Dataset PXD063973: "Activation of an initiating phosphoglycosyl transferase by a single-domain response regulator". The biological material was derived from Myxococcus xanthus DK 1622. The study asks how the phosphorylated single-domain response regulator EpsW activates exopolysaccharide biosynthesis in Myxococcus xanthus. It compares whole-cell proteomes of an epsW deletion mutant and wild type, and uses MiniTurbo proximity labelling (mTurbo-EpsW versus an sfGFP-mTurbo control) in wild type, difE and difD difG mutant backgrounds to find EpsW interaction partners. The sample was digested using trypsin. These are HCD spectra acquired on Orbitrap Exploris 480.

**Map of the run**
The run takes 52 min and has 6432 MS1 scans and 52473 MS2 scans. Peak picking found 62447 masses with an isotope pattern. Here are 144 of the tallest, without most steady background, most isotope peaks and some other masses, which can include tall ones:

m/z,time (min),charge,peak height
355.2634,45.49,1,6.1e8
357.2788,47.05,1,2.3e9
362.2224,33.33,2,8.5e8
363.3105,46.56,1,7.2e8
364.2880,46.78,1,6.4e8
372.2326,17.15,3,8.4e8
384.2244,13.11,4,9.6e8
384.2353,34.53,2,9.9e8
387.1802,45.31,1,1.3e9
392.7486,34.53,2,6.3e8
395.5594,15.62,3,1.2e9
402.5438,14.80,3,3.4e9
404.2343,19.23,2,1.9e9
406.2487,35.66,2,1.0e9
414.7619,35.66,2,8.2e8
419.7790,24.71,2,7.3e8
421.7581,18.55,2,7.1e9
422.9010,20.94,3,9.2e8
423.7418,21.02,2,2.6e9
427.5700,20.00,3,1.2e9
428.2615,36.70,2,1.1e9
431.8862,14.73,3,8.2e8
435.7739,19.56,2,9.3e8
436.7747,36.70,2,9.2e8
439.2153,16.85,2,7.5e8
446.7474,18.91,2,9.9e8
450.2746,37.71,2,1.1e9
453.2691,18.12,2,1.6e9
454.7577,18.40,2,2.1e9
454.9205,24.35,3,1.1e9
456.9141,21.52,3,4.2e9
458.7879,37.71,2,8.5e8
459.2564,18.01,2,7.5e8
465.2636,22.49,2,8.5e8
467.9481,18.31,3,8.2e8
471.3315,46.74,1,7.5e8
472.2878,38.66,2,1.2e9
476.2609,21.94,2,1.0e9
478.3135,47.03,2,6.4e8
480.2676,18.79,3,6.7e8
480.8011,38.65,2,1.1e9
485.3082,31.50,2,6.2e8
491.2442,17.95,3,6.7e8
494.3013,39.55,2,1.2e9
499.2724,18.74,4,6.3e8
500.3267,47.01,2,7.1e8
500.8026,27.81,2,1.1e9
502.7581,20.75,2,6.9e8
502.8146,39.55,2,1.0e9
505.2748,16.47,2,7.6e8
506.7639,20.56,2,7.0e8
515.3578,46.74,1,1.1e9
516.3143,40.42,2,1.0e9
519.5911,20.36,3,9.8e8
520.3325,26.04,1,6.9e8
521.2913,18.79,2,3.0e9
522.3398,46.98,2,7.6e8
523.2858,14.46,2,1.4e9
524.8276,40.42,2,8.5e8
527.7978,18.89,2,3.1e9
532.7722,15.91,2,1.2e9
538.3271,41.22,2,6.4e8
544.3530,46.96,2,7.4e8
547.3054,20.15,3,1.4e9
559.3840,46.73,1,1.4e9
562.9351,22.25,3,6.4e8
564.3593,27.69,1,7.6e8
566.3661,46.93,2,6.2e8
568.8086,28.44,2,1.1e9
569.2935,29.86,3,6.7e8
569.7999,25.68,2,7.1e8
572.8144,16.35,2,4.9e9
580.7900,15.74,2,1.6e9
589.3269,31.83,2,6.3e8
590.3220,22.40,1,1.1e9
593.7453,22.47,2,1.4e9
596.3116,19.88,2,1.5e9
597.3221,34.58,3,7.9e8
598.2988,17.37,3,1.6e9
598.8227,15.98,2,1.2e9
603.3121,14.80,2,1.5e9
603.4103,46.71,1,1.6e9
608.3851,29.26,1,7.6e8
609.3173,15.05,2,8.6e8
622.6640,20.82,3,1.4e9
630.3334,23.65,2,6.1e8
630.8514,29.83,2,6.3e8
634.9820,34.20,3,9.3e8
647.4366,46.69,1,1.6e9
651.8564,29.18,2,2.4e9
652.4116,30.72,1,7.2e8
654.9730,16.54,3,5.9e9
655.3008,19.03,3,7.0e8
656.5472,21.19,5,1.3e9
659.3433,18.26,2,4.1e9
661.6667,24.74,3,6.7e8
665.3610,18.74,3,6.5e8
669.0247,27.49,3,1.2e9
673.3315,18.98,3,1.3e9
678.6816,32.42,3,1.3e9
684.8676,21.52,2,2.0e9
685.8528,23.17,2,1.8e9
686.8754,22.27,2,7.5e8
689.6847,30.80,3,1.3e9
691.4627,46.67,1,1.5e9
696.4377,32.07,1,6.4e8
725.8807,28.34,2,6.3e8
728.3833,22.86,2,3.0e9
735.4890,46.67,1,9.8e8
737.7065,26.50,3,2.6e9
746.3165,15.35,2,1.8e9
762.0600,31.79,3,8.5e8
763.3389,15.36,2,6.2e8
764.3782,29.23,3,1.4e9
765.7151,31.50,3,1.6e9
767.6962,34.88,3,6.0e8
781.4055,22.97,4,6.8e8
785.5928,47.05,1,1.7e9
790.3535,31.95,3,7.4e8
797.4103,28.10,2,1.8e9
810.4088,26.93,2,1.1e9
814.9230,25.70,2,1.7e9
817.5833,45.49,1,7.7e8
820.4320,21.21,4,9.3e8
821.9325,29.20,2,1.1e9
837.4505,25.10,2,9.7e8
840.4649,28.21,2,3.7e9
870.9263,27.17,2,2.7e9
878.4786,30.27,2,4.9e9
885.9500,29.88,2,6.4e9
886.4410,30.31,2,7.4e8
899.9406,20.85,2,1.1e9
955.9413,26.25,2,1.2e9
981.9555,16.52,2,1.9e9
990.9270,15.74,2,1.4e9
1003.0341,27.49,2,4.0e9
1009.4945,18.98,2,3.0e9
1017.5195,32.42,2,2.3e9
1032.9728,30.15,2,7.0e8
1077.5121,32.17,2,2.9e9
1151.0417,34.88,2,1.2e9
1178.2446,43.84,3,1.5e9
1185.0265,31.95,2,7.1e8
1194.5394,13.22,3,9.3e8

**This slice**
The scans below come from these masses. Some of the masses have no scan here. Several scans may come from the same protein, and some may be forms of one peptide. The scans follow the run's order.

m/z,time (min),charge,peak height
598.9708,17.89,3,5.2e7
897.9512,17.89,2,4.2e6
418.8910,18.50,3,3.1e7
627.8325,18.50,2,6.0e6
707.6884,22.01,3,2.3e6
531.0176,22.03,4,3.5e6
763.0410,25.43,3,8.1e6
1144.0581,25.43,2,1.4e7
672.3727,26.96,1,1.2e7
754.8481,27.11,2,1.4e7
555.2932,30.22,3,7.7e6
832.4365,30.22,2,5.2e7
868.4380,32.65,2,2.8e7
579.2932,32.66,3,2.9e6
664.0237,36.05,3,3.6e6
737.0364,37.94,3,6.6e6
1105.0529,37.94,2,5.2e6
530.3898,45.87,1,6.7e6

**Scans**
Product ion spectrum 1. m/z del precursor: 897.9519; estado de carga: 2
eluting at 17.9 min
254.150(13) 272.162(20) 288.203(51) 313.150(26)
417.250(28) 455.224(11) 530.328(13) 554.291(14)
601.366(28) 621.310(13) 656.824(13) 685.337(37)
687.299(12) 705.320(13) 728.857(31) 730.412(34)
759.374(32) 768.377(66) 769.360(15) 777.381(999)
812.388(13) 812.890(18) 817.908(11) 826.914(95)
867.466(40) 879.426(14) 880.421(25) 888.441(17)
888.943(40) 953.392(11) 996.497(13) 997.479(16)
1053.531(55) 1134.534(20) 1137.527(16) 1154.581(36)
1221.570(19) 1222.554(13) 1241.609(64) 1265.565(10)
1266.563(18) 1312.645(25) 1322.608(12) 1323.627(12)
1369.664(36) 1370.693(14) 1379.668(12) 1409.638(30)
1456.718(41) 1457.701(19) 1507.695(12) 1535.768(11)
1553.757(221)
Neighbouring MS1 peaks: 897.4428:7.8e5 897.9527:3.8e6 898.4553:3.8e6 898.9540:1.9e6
Best hit: AAVPSGASTGEHEAIELR
P(correct): 0.99
Could also be: -
Fragment assignments: 777.38 is y15++, 1553.76 is y15, 826.91 is y16++, 768.38 is y15-H2O++, 1241.61 is y11, 1053.53 is y9, 288.20 is y2, 1456.72 is y14, 867.47 is y7, 888.94 is p-H2O++, 685.34 is y13++, 1154.58 is y10, 1369.66 is y13, 730.41 is y6, 728.86 is y14++, 601.37 is y5, 417.25 is y3, 313.15 is int. PSGA, 1312.65 is y12, 554.29 is b7, 530.33 is y4, 656.82 is y12++, 621.31 is y11++, 996.50 is y8, 1507.70 is b16, 817.91 is y16-H2O++, 1265.57 is b14

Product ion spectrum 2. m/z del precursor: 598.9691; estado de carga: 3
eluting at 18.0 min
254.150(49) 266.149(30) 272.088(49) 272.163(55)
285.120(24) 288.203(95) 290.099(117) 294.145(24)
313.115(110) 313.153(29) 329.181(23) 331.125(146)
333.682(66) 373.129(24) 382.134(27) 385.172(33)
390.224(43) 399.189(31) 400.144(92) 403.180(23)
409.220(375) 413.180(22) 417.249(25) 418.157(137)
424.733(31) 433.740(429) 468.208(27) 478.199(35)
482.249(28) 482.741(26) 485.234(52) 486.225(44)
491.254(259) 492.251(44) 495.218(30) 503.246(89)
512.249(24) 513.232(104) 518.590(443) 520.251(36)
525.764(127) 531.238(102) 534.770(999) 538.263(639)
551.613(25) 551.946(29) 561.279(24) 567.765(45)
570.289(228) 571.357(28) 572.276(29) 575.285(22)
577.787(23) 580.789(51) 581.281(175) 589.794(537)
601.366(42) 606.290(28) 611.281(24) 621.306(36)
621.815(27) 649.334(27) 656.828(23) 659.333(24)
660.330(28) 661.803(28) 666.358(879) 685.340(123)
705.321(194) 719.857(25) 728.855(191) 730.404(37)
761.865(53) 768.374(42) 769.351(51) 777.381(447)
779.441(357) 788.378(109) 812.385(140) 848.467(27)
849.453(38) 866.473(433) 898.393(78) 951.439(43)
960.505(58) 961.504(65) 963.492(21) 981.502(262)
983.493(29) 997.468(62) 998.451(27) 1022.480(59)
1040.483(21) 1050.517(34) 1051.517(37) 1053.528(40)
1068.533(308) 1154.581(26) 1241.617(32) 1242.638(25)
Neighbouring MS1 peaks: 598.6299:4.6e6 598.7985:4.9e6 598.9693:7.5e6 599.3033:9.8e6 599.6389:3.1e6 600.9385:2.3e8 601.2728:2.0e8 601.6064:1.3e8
Same neutral mass as scan 1, in a different charge state and at about the same time. Shared peaks include that scan's y9, y10, y11, y11++, y12++, y13++, y14++ and y15++.
Best hit: AAVPSGASTGEHEAIELR
P(correct): 0.90
Could also be: -
Fragment assignments: 777.38 is y15++, 518.59 is y15+++, 728.86 is y14++, 685.34 is y13++, 288.20 is y2, 768.37 is y15-H2O++, 601.37 is y5, 1053.53 is y9, 849.45 is y7-H2O, 730.40 is y6, 621.31 is y11++, 1241.62 is y11, 551.95 is y16+++ 13C, 1154.58 is y10, 719.86 is y14-H2O++, 551.61 is y16+++, 417.25 is y3, 577.79 is y10++, 656.83 is y12++

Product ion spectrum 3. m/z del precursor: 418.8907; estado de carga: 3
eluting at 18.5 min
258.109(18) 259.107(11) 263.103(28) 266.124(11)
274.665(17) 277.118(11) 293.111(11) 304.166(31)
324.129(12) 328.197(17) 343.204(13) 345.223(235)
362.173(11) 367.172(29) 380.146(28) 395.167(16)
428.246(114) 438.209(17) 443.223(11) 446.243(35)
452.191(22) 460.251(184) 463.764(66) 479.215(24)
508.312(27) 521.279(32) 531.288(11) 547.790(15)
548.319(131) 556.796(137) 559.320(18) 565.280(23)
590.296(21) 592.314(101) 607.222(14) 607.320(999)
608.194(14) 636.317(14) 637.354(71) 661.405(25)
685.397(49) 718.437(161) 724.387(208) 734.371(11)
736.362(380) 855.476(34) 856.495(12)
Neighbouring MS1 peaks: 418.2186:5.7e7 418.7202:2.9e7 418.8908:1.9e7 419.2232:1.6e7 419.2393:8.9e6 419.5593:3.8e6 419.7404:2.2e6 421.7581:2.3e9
Best hit: AAADAHGLPLYR
P(correct): 0.99
Could also be: -
Fragment assignments: 556.80 is y10++, 548.32 is y4, 428.25 is y7++, 592.31 is y11++, 463.76 is y8++, 855.48 is y7, 521.28 is y9++, 661.41 is y5, 258.11 is int. AAD, 274.67 is y4++, 395.17 is int. ADAH, 547.79 is y10-H2O++, 324.13 is int. DAH, 266.12 is int. AHG, 531.29 is y4-NH3

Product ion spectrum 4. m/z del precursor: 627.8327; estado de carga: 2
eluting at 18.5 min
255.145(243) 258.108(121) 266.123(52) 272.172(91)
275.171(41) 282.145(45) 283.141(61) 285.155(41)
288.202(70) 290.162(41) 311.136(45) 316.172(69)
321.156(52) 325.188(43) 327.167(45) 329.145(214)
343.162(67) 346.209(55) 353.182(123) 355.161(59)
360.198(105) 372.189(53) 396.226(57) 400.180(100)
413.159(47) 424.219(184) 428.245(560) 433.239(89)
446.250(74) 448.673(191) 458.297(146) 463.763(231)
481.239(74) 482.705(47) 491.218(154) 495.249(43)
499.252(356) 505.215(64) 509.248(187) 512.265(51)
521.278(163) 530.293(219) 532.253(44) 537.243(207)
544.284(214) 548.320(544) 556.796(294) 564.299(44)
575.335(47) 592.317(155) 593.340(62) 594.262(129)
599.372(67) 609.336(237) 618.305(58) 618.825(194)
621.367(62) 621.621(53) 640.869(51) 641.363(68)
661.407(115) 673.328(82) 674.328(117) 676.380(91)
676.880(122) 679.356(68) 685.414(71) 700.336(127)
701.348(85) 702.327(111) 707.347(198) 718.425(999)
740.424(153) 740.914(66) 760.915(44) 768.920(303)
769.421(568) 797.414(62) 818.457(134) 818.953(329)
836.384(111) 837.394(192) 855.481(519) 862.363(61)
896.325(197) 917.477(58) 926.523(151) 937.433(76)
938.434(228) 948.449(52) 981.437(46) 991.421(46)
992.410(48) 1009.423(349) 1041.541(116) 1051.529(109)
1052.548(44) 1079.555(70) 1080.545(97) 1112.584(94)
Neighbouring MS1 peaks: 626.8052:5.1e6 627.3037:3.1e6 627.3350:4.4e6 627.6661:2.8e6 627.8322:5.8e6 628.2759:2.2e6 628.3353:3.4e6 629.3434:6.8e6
Same neutral mass as scan 3, at another charge and at about the same time. Shared peaks include scan 3's y4, y5, y7, y7++, y8++, y9++, y10++ and y11++.
Best hit: AAADAHGLPLYR
P(correct): 0.99
Could also be: -
Fragment assignments: 718.43 is y6, 428.25 is y7++, 548.32 is y4, 855.48 is y7, 556.80 is y10++, 463.76 is y8++, 329.15 is b4, 537.24 is b6, 707.35 is b8, 618.83 is p-H2O++, 509.25 is a6, 521.28 is y9++, 592.32 is y11++, 926.52 is y8, 594.26 is b7, 258.11 is int. AAD, 1041.54 is y9, 661.41 is y5, 400.18 is b5, 1080.55 is b11, 1112.58 is y10, 679.36 is a8, 917.48 is b10, 372.19 is a5, 266.12 is int. AHG, 321.16 is y2-NH3, 311.14 is b4-H2O, 1052.55 is a11

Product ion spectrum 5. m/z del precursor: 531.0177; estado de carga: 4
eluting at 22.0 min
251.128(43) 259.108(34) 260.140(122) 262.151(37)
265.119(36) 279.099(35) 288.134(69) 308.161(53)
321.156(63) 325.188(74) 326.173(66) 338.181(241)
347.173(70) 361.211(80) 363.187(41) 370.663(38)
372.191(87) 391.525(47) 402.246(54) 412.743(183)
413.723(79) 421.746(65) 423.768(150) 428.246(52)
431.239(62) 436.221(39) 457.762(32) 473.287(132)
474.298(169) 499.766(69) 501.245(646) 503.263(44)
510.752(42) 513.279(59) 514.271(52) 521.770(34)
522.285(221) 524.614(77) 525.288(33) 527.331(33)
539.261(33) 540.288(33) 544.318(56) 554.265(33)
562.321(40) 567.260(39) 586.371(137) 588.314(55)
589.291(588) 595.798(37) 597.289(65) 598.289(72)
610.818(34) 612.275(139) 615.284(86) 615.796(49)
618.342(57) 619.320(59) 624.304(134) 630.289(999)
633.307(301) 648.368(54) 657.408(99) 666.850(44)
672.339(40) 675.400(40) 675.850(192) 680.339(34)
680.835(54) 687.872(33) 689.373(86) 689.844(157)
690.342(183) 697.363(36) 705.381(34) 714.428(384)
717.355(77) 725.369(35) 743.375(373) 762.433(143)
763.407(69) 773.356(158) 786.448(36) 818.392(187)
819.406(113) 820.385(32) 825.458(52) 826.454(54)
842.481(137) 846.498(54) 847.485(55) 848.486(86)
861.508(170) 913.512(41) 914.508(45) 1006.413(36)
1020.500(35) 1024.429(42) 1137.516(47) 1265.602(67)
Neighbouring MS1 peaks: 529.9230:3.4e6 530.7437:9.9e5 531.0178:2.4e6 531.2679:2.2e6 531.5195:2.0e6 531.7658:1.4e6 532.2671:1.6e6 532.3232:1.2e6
Best hit: LKGEGKEYDSTGLLEYYR
P(correct): 0.90
Could also be: -
Fragment assignments: 630.29 is y4, 501.25 is y3, 743.38 is y5, 633.31 is b12++, 338.18 is y2, 690.34 is b13++ 13C, 689.84 is b13++, 612.28 is y4-H2O, 624.30 is b12-H2O++, 372.19 is y5++, 1265.60 is b12, 321.16 is y2-NH3, 680.84 is b13-H2O++, 428.25 is b4, 251.13 is y3++, 510.75 is b9++, 363.19 is y5-H2O++, 595.80 is b11-H2O++, 1020.50 is b9, 725.37 is b7-NH3, 554.27 is b10++

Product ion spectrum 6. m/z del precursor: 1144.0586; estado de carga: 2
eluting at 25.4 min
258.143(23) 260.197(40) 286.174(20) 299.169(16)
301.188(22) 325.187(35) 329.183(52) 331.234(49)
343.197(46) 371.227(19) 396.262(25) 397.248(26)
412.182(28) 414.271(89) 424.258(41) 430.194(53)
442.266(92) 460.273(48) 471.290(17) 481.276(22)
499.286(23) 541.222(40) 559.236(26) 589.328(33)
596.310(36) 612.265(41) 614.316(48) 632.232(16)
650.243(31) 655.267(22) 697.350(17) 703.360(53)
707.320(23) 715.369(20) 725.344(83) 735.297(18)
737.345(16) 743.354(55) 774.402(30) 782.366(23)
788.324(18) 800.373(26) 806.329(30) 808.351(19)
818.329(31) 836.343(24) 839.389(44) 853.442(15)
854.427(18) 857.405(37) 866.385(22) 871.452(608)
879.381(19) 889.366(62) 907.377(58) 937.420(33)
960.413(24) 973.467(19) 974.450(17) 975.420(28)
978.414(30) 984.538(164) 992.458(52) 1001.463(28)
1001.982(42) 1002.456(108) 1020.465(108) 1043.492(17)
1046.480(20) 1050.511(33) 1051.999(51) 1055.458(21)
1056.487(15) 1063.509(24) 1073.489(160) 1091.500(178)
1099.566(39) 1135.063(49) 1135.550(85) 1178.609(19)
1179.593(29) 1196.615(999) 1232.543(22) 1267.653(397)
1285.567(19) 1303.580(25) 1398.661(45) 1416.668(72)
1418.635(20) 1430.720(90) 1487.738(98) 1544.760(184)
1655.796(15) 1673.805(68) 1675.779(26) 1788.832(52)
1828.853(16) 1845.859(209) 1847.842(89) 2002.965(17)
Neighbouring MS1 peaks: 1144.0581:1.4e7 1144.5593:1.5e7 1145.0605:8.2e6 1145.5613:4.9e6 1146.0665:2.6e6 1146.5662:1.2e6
Best hit: LATGVGDEGGYAPDLPANEEALK
P(correct): 0.99
Could also be: -
Fragment assignments: 1196.62 is y11, 871.45 is y8, 1267.65 is y12, 1845.86 is y18, 1544.76 is y15, 1091.50 is b12, 984.54 is y9, 1073.49 is b12-H2O, 1002.46 is b11-H2O, 1020.47 is b11, 1487.74 is y14, 442.27 is b5, 1430.72 is y13, 414.27 is a5, 1135.55 is p-NH3++, 725.34 is b8-H2O, 1416.67 is b15, 1673.81 is y16, 743.35 is b8, 703.36 is y6, 992.46 is y20-H2O++, 1788.83 is y17, 329.18 is int. ATGV, 1052.00 is y21++, 1135.06 is p-H2O++, 331.23 is y3, 614.32 is b7, 460.27 is y4, 343.20 is b4, 1398.66 is b15-H2O, 839.39 is b10-H2O, 424.26 is b5-H2O, 612.27 is int. PANEEA, 541.22 is int. PANEE, 260.20 is y2, 1099.57 is y10, 857.41 is b10, 596.31 is b7-H2O, 325.19 is b4-H2O, 589.33 is y5, 774.40 is y7, 1179.59 is y11-NH3, 1001.46 is y20++, 412.18 is int. PANE, 800.37 is b9, 1303.58 is b14, 1063.51 is a12, 782.37 is b9-H2O, 499.29 is b6, 258.14 is int. TGV, 481.28 is b6-H2O, 286.17 is b3, 1285.57 is b14-H2O, 1178.61 is y11-H2O, 854.43 is y8-NH3, 1043.49 is y21-NH3++, 471.29 is a6, 1655.80 is y16-H2O, 853.44 is y8-H2O

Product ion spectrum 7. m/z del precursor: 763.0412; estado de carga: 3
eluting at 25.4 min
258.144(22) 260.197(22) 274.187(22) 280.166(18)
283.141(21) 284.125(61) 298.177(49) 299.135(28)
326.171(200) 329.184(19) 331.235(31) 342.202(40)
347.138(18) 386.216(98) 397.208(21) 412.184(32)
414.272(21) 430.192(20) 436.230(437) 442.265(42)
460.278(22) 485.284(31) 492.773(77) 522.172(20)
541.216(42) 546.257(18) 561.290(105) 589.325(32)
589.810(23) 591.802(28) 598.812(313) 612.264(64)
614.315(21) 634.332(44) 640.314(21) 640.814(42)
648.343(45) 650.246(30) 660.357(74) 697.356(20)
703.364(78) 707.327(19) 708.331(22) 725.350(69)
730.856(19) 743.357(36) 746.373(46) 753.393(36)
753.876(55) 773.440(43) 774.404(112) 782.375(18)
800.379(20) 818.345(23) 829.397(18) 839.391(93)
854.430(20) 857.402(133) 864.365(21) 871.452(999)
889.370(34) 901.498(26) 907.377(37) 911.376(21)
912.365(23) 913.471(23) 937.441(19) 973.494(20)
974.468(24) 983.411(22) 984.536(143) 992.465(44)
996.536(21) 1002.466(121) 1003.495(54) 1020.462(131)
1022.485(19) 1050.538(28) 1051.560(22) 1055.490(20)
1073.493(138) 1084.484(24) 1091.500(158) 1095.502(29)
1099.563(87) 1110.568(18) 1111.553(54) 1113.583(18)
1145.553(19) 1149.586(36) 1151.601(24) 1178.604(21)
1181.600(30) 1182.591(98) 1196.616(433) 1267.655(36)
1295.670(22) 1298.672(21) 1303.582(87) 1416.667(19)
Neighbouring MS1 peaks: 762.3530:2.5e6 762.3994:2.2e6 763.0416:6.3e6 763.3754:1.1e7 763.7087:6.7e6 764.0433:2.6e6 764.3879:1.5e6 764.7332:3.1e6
Same neutral mass as scan 6, in a different charge state and at about the same time. The peaks in common include that scan's y5, y6, y7, y8, y9, y10, y11 and y12.
Best hit: LATGVGDEGGYAPDLPANEEALK
P(correct): 0.99
Could also be: -
Fragment assignments: 871.45 is y8, 436.23 is y8++, 1196.62 is y11, 598.81 is y11++, 326.17 is int. PDL, 1091.50 is b12, 984.54 is y9, 1073.49 is b12-H2O, 857.40 is b10, 1020.46 is b11, 774.40 is y7, 839.39 is b10-H2O, 1099.56 is y10, 1303.58 is b14, 703.36 is y6, 492.77 is y9++, 725.35 is b8-H2O, 612.26 is int. PANEEA, 284.13 is int. APD, 992.47 is y20-H2O++, 634.33 is y12++, 442.27 is b5, 1267.66 is y12, 743.36 is b8, 412.18 is int. PANE, 589.33 is y5, 331.24 is y3, 589.81 is y11-H2O++, 260.20 is y2, 460.28 is y4, 258.14 is int. TGV, 1178.60 is y11-H2O, 283.14 is int. PAN, 397.21 is int. APDL, 614.32 is b7, 414.27 is a5, 854.43 is y8-NH3, 800.38 is b9, 1416.67 is b15, 329.18 is int. ATGV, 782.38 is b9-H2O
Further peaks fit a co-eluting peptide: AGDMM(+15.99)TQIVGDLEK (2+), giving 522.17 is b5, 561.29 is y5, 660.36 is y6, 773.44 is y7, 864.37 is b8, 901.50 is y8, 1149.59 is y10

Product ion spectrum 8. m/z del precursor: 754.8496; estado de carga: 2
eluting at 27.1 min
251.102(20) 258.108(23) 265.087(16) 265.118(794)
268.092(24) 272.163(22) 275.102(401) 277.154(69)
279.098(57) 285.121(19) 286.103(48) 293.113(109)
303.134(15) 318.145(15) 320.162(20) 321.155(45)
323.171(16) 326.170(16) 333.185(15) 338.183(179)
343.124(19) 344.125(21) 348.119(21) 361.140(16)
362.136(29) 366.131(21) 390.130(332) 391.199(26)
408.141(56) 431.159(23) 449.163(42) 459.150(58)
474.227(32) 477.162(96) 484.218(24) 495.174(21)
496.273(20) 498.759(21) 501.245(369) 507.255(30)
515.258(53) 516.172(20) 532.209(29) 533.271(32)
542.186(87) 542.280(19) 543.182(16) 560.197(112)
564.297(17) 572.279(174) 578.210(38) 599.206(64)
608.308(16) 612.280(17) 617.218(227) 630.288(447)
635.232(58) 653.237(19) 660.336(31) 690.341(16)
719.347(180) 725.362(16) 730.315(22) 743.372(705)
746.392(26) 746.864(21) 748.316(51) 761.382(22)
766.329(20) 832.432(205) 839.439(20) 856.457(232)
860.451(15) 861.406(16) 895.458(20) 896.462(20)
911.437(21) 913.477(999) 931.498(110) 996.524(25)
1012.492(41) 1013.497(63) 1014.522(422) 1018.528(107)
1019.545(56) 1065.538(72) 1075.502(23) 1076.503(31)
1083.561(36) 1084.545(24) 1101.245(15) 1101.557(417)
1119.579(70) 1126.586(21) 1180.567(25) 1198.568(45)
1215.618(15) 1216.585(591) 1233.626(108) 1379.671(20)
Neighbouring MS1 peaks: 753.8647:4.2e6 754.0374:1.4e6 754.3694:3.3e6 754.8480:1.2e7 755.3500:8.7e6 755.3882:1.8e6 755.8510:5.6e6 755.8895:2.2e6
Relative to scan 5, this peptide measures about 612.36 Da lighter. Shared peaks include that scan's y2, y3, y4 and y5. Shifted by that mass: that scan's b9 to 408.14 (b3 here), b12 to 653.24 (b6 here).
Best hit: EYDSTGLLEYYR
P(correct): 0.99
Could also be: -
Fragment assignments: 913.48 is y7, 265.12 is a2, 743.37 is y5, 1216.59 is y10, 630.29 is y4, 1014.52 is y8, 1101.56 is y9, 275.10 is b2-H2O, 501.25 is y3, 390.13 is b3-H2O, 856.46 is y6, 338.18 is y2, 293.11 is b2, 477.16 is b4-H2O, 635.23 is b6-H2O, 279.10 is int. YD, 408.14 is b3, 748.32 is b7-H2O, 321.16 is y2-NH3, 1198.57 is y10-H2O, 578.21 is b5-H2O, 996.52 is y8-H2O, 484.22 is y3-NH3, 272.16 is int. TGL, 495.17 is b4, 366.13 is int. YDS, 498.76 is y8-H2O++, 348.12 is int. YDS-H2O, 251.10 is int. YD-CO, 766.33 is b7, 839.44 is y6-NH3, 653.24 is b6, 542.28 is y9-H2O++, 612.28 is y4-H2O, 725.36 is y5-H2O, 861.41 is b8-H2O

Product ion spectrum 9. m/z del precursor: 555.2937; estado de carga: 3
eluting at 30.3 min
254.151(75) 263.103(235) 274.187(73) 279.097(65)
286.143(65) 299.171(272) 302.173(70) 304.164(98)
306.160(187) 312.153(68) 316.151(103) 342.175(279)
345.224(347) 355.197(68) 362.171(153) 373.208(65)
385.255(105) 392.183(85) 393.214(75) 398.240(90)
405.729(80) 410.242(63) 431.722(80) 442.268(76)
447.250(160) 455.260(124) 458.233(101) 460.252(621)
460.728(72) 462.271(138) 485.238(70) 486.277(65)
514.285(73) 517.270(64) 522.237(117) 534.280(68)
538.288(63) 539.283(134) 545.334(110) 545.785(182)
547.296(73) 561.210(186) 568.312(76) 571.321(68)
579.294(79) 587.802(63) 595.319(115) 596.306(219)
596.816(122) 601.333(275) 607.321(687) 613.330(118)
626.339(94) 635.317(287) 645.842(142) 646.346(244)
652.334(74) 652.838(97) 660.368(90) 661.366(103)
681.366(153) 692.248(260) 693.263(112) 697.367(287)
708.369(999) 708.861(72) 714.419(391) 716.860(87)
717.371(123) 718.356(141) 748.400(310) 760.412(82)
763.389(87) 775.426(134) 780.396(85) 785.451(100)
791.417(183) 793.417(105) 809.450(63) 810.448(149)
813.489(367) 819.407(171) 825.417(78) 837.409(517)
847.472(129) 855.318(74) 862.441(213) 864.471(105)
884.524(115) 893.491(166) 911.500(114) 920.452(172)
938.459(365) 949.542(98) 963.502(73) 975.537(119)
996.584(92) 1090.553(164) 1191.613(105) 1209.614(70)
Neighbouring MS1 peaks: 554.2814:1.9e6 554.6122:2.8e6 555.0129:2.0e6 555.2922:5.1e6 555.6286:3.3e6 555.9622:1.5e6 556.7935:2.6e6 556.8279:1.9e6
Best hit: VNQIGTLTETFDAVR
P(correct): 0.99
Could also be: -
Fragment assignments: 708.37 is y6, 607.32 is y5, 460.25 is y4, 837.41 is y7, 938.46 is y8, 345.22 is y3, 342.18 is b3, 299.17 is int. QIG, 596.31 is b6-NH3, 920.45 is y8-H2O, 819.41 is y7-H2O, 455.26 is b4, 717.37 is y13-NH3++, 613.33 is b6, 595.32 is b6-H2O, 1191.61 is y11-H2O, 304.16 is y5++, 274.19 is y2, 460.73 is y8-H2O++, 1209.61 is y11, 373.21 is int. GTLT, 517.27 is y9-H2O++, 809.45 is b8-H2O
Further peaks fit a co-eluting peptide: DKSDDMYASIDLAMDKIER (4+), giving 660.37 is y5, 855.32 is b7, 862.44 is y7, 1090.55 is y9

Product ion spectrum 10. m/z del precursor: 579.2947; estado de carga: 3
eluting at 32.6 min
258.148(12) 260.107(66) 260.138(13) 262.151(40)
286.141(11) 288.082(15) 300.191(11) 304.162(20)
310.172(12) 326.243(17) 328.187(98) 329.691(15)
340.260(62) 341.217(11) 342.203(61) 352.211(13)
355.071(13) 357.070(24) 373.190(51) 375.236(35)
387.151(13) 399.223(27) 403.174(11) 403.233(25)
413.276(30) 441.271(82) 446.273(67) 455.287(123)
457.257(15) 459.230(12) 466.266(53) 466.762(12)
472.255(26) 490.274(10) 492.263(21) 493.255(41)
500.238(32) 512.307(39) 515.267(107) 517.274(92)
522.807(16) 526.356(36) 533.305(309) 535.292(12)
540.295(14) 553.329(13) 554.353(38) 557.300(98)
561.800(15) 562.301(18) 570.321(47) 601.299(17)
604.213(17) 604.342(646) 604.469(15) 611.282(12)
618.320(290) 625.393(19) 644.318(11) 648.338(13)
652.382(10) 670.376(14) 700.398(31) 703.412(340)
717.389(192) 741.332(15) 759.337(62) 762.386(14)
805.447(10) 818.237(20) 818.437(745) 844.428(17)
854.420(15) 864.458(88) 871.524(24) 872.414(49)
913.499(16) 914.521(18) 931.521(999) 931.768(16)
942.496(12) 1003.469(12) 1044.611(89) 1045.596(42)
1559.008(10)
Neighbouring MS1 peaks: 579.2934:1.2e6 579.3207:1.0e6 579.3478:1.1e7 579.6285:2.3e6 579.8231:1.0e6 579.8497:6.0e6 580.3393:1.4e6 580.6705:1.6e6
Best hit: MQLVGDDLFVTNVER
P(correct): 0.99
Could also be: -
Fragment assignments: 618.32 is y5, 717.39 is y6, 517.27 is y4, 864.46 is y7, 260.11 is b2, 759.34 is b7, 373.19 is b3, 872.41 is b8, 472.26 is b4, 403.23 is y3, 304.16 is y2, 601.30 is y5-NH3, 844.43 is a8, 741.33 is b7-H2O
Further peaks fit a co-eluting peptide: LLLDVASALSR (2+), giving 262.15 is y2, 340.26 is b3, 375.24 is y3, 446.27 is y4, 455.29 is b4, 533.31 is y5, 554.35 is b5, 604.34 is y6, 625.39 is b6, 703.41 is y7, 818.44 is y8, 931.52 is y9, 1044.61 is y10

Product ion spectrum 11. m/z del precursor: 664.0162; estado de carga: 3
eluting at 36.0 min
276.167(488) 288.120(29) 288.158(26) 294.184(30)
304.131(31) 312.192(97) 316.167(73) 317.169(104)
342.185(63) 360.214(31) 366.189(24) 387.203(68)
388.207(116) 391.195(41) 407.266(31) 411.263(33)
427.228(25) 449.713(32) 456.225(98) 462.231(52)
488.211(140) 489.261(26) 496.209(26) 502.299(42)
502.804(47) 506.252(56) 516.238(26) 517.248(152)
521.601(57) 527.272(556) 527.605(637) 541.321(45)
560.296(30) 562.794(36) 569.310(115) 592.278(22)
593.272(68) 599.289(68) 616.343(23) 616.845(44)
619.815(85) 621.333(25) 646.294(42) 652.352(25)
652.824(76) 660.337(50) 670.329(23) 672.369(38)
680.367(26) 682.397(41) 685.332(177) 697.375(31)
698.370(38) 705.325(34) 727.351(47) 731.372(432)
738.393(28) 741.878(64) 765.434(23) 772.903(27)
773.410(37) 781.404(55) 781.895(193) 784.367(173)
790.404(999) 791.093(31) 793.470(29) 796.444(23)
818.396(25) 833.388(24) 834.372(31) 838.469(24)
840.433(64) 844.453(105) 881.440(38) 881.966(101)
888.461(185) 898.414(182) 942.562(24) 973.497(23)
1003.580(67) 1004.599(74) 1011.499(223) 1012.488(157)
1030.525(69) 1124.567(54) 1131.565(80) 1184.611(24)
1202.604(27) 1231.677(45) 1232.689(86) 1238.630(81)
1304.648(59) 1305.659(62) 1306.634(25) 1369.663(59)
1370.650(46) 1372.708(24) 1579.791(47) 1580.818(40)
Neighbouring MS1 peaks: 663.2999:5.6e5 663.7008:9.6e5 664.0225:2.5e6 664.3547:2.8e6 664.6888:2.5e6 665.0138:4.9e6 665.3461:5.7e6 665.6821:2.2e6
Best hit: TLPVPLMNILNGGAHADTR
P(correct): 0.90
Could also be: -
Fragment assignments: 790.40 is y15++, 276.17 is y2, 1011.50 is y10, 781.90 is y15-NH3++, 888.46 is y17++, 898.41 is y9, 685.33 is y13++, 784.37 is y8, 569.31 is int. PLMNI, 456.23 is int. PLMN, 312.19 is b3, 619.82 is y12++, 1238.63 is y12, 599.29 is y5, 741.88 is y14++, 342.19 is int. PLM, 1369.66 is y13, 506.25 is y10++, 781.40 is y15-H2O++, 462.23 is y4, 727.35 is y7, 1579.79 is y15, 682.40 is int. PLMNIL, 391.20 is y3, 562.79 is y11++, 411.26 is b4, 449.71 is y9++, 407.27 is int. LPVP, 560.30 is y16+++, 294.18 is b3-H2O, 288.12 is int. ADT, 652.35 is int. PVPLMN, 670.33 is y6

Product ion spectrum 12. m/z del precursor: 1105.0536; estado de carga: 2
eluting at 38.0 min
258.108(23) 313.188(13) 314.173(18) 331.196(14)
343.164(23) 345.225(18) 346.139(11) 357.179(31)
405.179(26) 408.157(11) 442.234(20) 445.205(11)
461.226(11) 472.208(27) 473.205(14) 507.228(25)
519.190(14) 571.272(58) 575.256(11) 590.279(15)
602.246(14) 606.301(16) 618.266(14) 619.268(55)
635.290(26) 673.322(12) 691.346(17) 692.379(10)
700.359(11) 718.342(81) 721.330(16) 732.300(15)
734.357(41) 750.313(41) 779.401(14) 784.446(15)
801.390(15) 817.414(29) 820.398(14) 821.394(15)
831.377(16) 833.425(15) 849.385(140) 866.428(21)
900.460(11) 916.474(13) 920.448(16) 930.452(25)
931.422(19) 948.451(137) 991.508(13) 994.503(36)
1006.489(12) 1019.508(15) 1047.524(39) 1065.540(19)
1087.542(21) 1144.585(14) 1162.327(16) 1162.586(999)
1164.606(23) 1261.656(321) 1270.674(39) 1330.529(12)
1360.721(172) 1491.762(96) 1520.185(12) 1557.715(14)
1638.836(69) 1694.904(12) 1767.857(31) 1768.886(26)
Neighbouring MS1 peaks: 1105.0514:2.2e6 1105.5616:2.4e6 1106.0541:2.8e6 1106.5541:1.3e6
Best hit: VDVQEFMVVPAGASSFAEGLR
P(correct): 0.99
Could also be: -
Fragment assignments: 1162.59 is y12, 1261.66 is y13, 1360.72 is y14, 849.39 is b7, 948.45 is b8, 1491.76 is y15, 718.34 is b6, 1638.84 is y16, 571.27 is b5, 1047.52 is b9, 994.50 is y10, 1767.86 is y17, 357.18 is int. VQE, 472.21 is int. DVQE, 405.18 is int. QEF, 507.23 is int. EFMV, 930.45 is b8-H2O, 343.16 is int. DVQ, 258.11 is int. QE, 866.43 is y8, 442.23 is b4, 931.42 is b8-NH3, 1065.54 is y11, 345.23 is y3, 314.17 is b3, 831.38 is b7-H2O, 920.45 is y9-NH3, 1144.59 is b10, 779.40 is y7, 408.16 is int. EFM, 692.38 is y6

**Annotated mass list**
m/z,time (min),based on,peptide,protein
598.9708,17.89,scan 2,AAVPSGASTGEHEAIELR,eno
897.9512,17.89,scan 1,AAVPSGASTGEHEAIELR,eno
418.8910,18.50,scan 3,AAADAHGLPLYR,eno
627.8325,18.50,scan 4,AAADAHGLPLYR,eno
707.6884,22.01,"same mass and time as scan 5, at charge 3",LKGEGKEYDSTGLLEYYR,eno
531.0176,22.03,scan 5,LKGEGKEYDSTGLLEYYR,eno
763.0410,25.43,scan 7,LATGVGDEGGYAPDLPANEEALK,eno
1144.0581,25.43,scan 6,LATGVGDEGGYAPDLPANEEALK,eno
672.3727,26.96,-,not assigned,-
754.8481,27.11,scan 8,EYDSTGLLEYYR,eno
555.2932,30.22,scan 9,VNQIGTLTETFDAVR,eno
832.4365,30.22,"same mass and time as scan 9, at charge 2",VNQIGTLTETFDAVR,eno
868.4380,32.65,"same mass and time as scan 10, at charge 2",MQLVGDDLFVTNVER,eno
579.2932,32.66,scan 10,MQLVGDDLFVTNVER,eno
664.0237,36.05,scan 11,TLPVPLMNILNGGAHADTR,eno
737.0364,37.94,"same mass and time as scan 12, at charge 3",VDVQEFMVVPAGASSFAEGLR,eno
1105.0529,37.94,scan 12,VDVQEFMVVPAGASSFAEGLR,eno
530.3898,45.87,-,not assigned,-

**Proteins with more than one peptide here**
- Scans 1, 2, 3, 4, 5, 6, 7, 8, 9, 10, 11 and 12: 9 peptides of Enolase (eno, Q1D401). These scans cover residues 35-52, 121-132, 141-180, 198-220, 258-275, 309-323 and 340-354 of its 432 residues.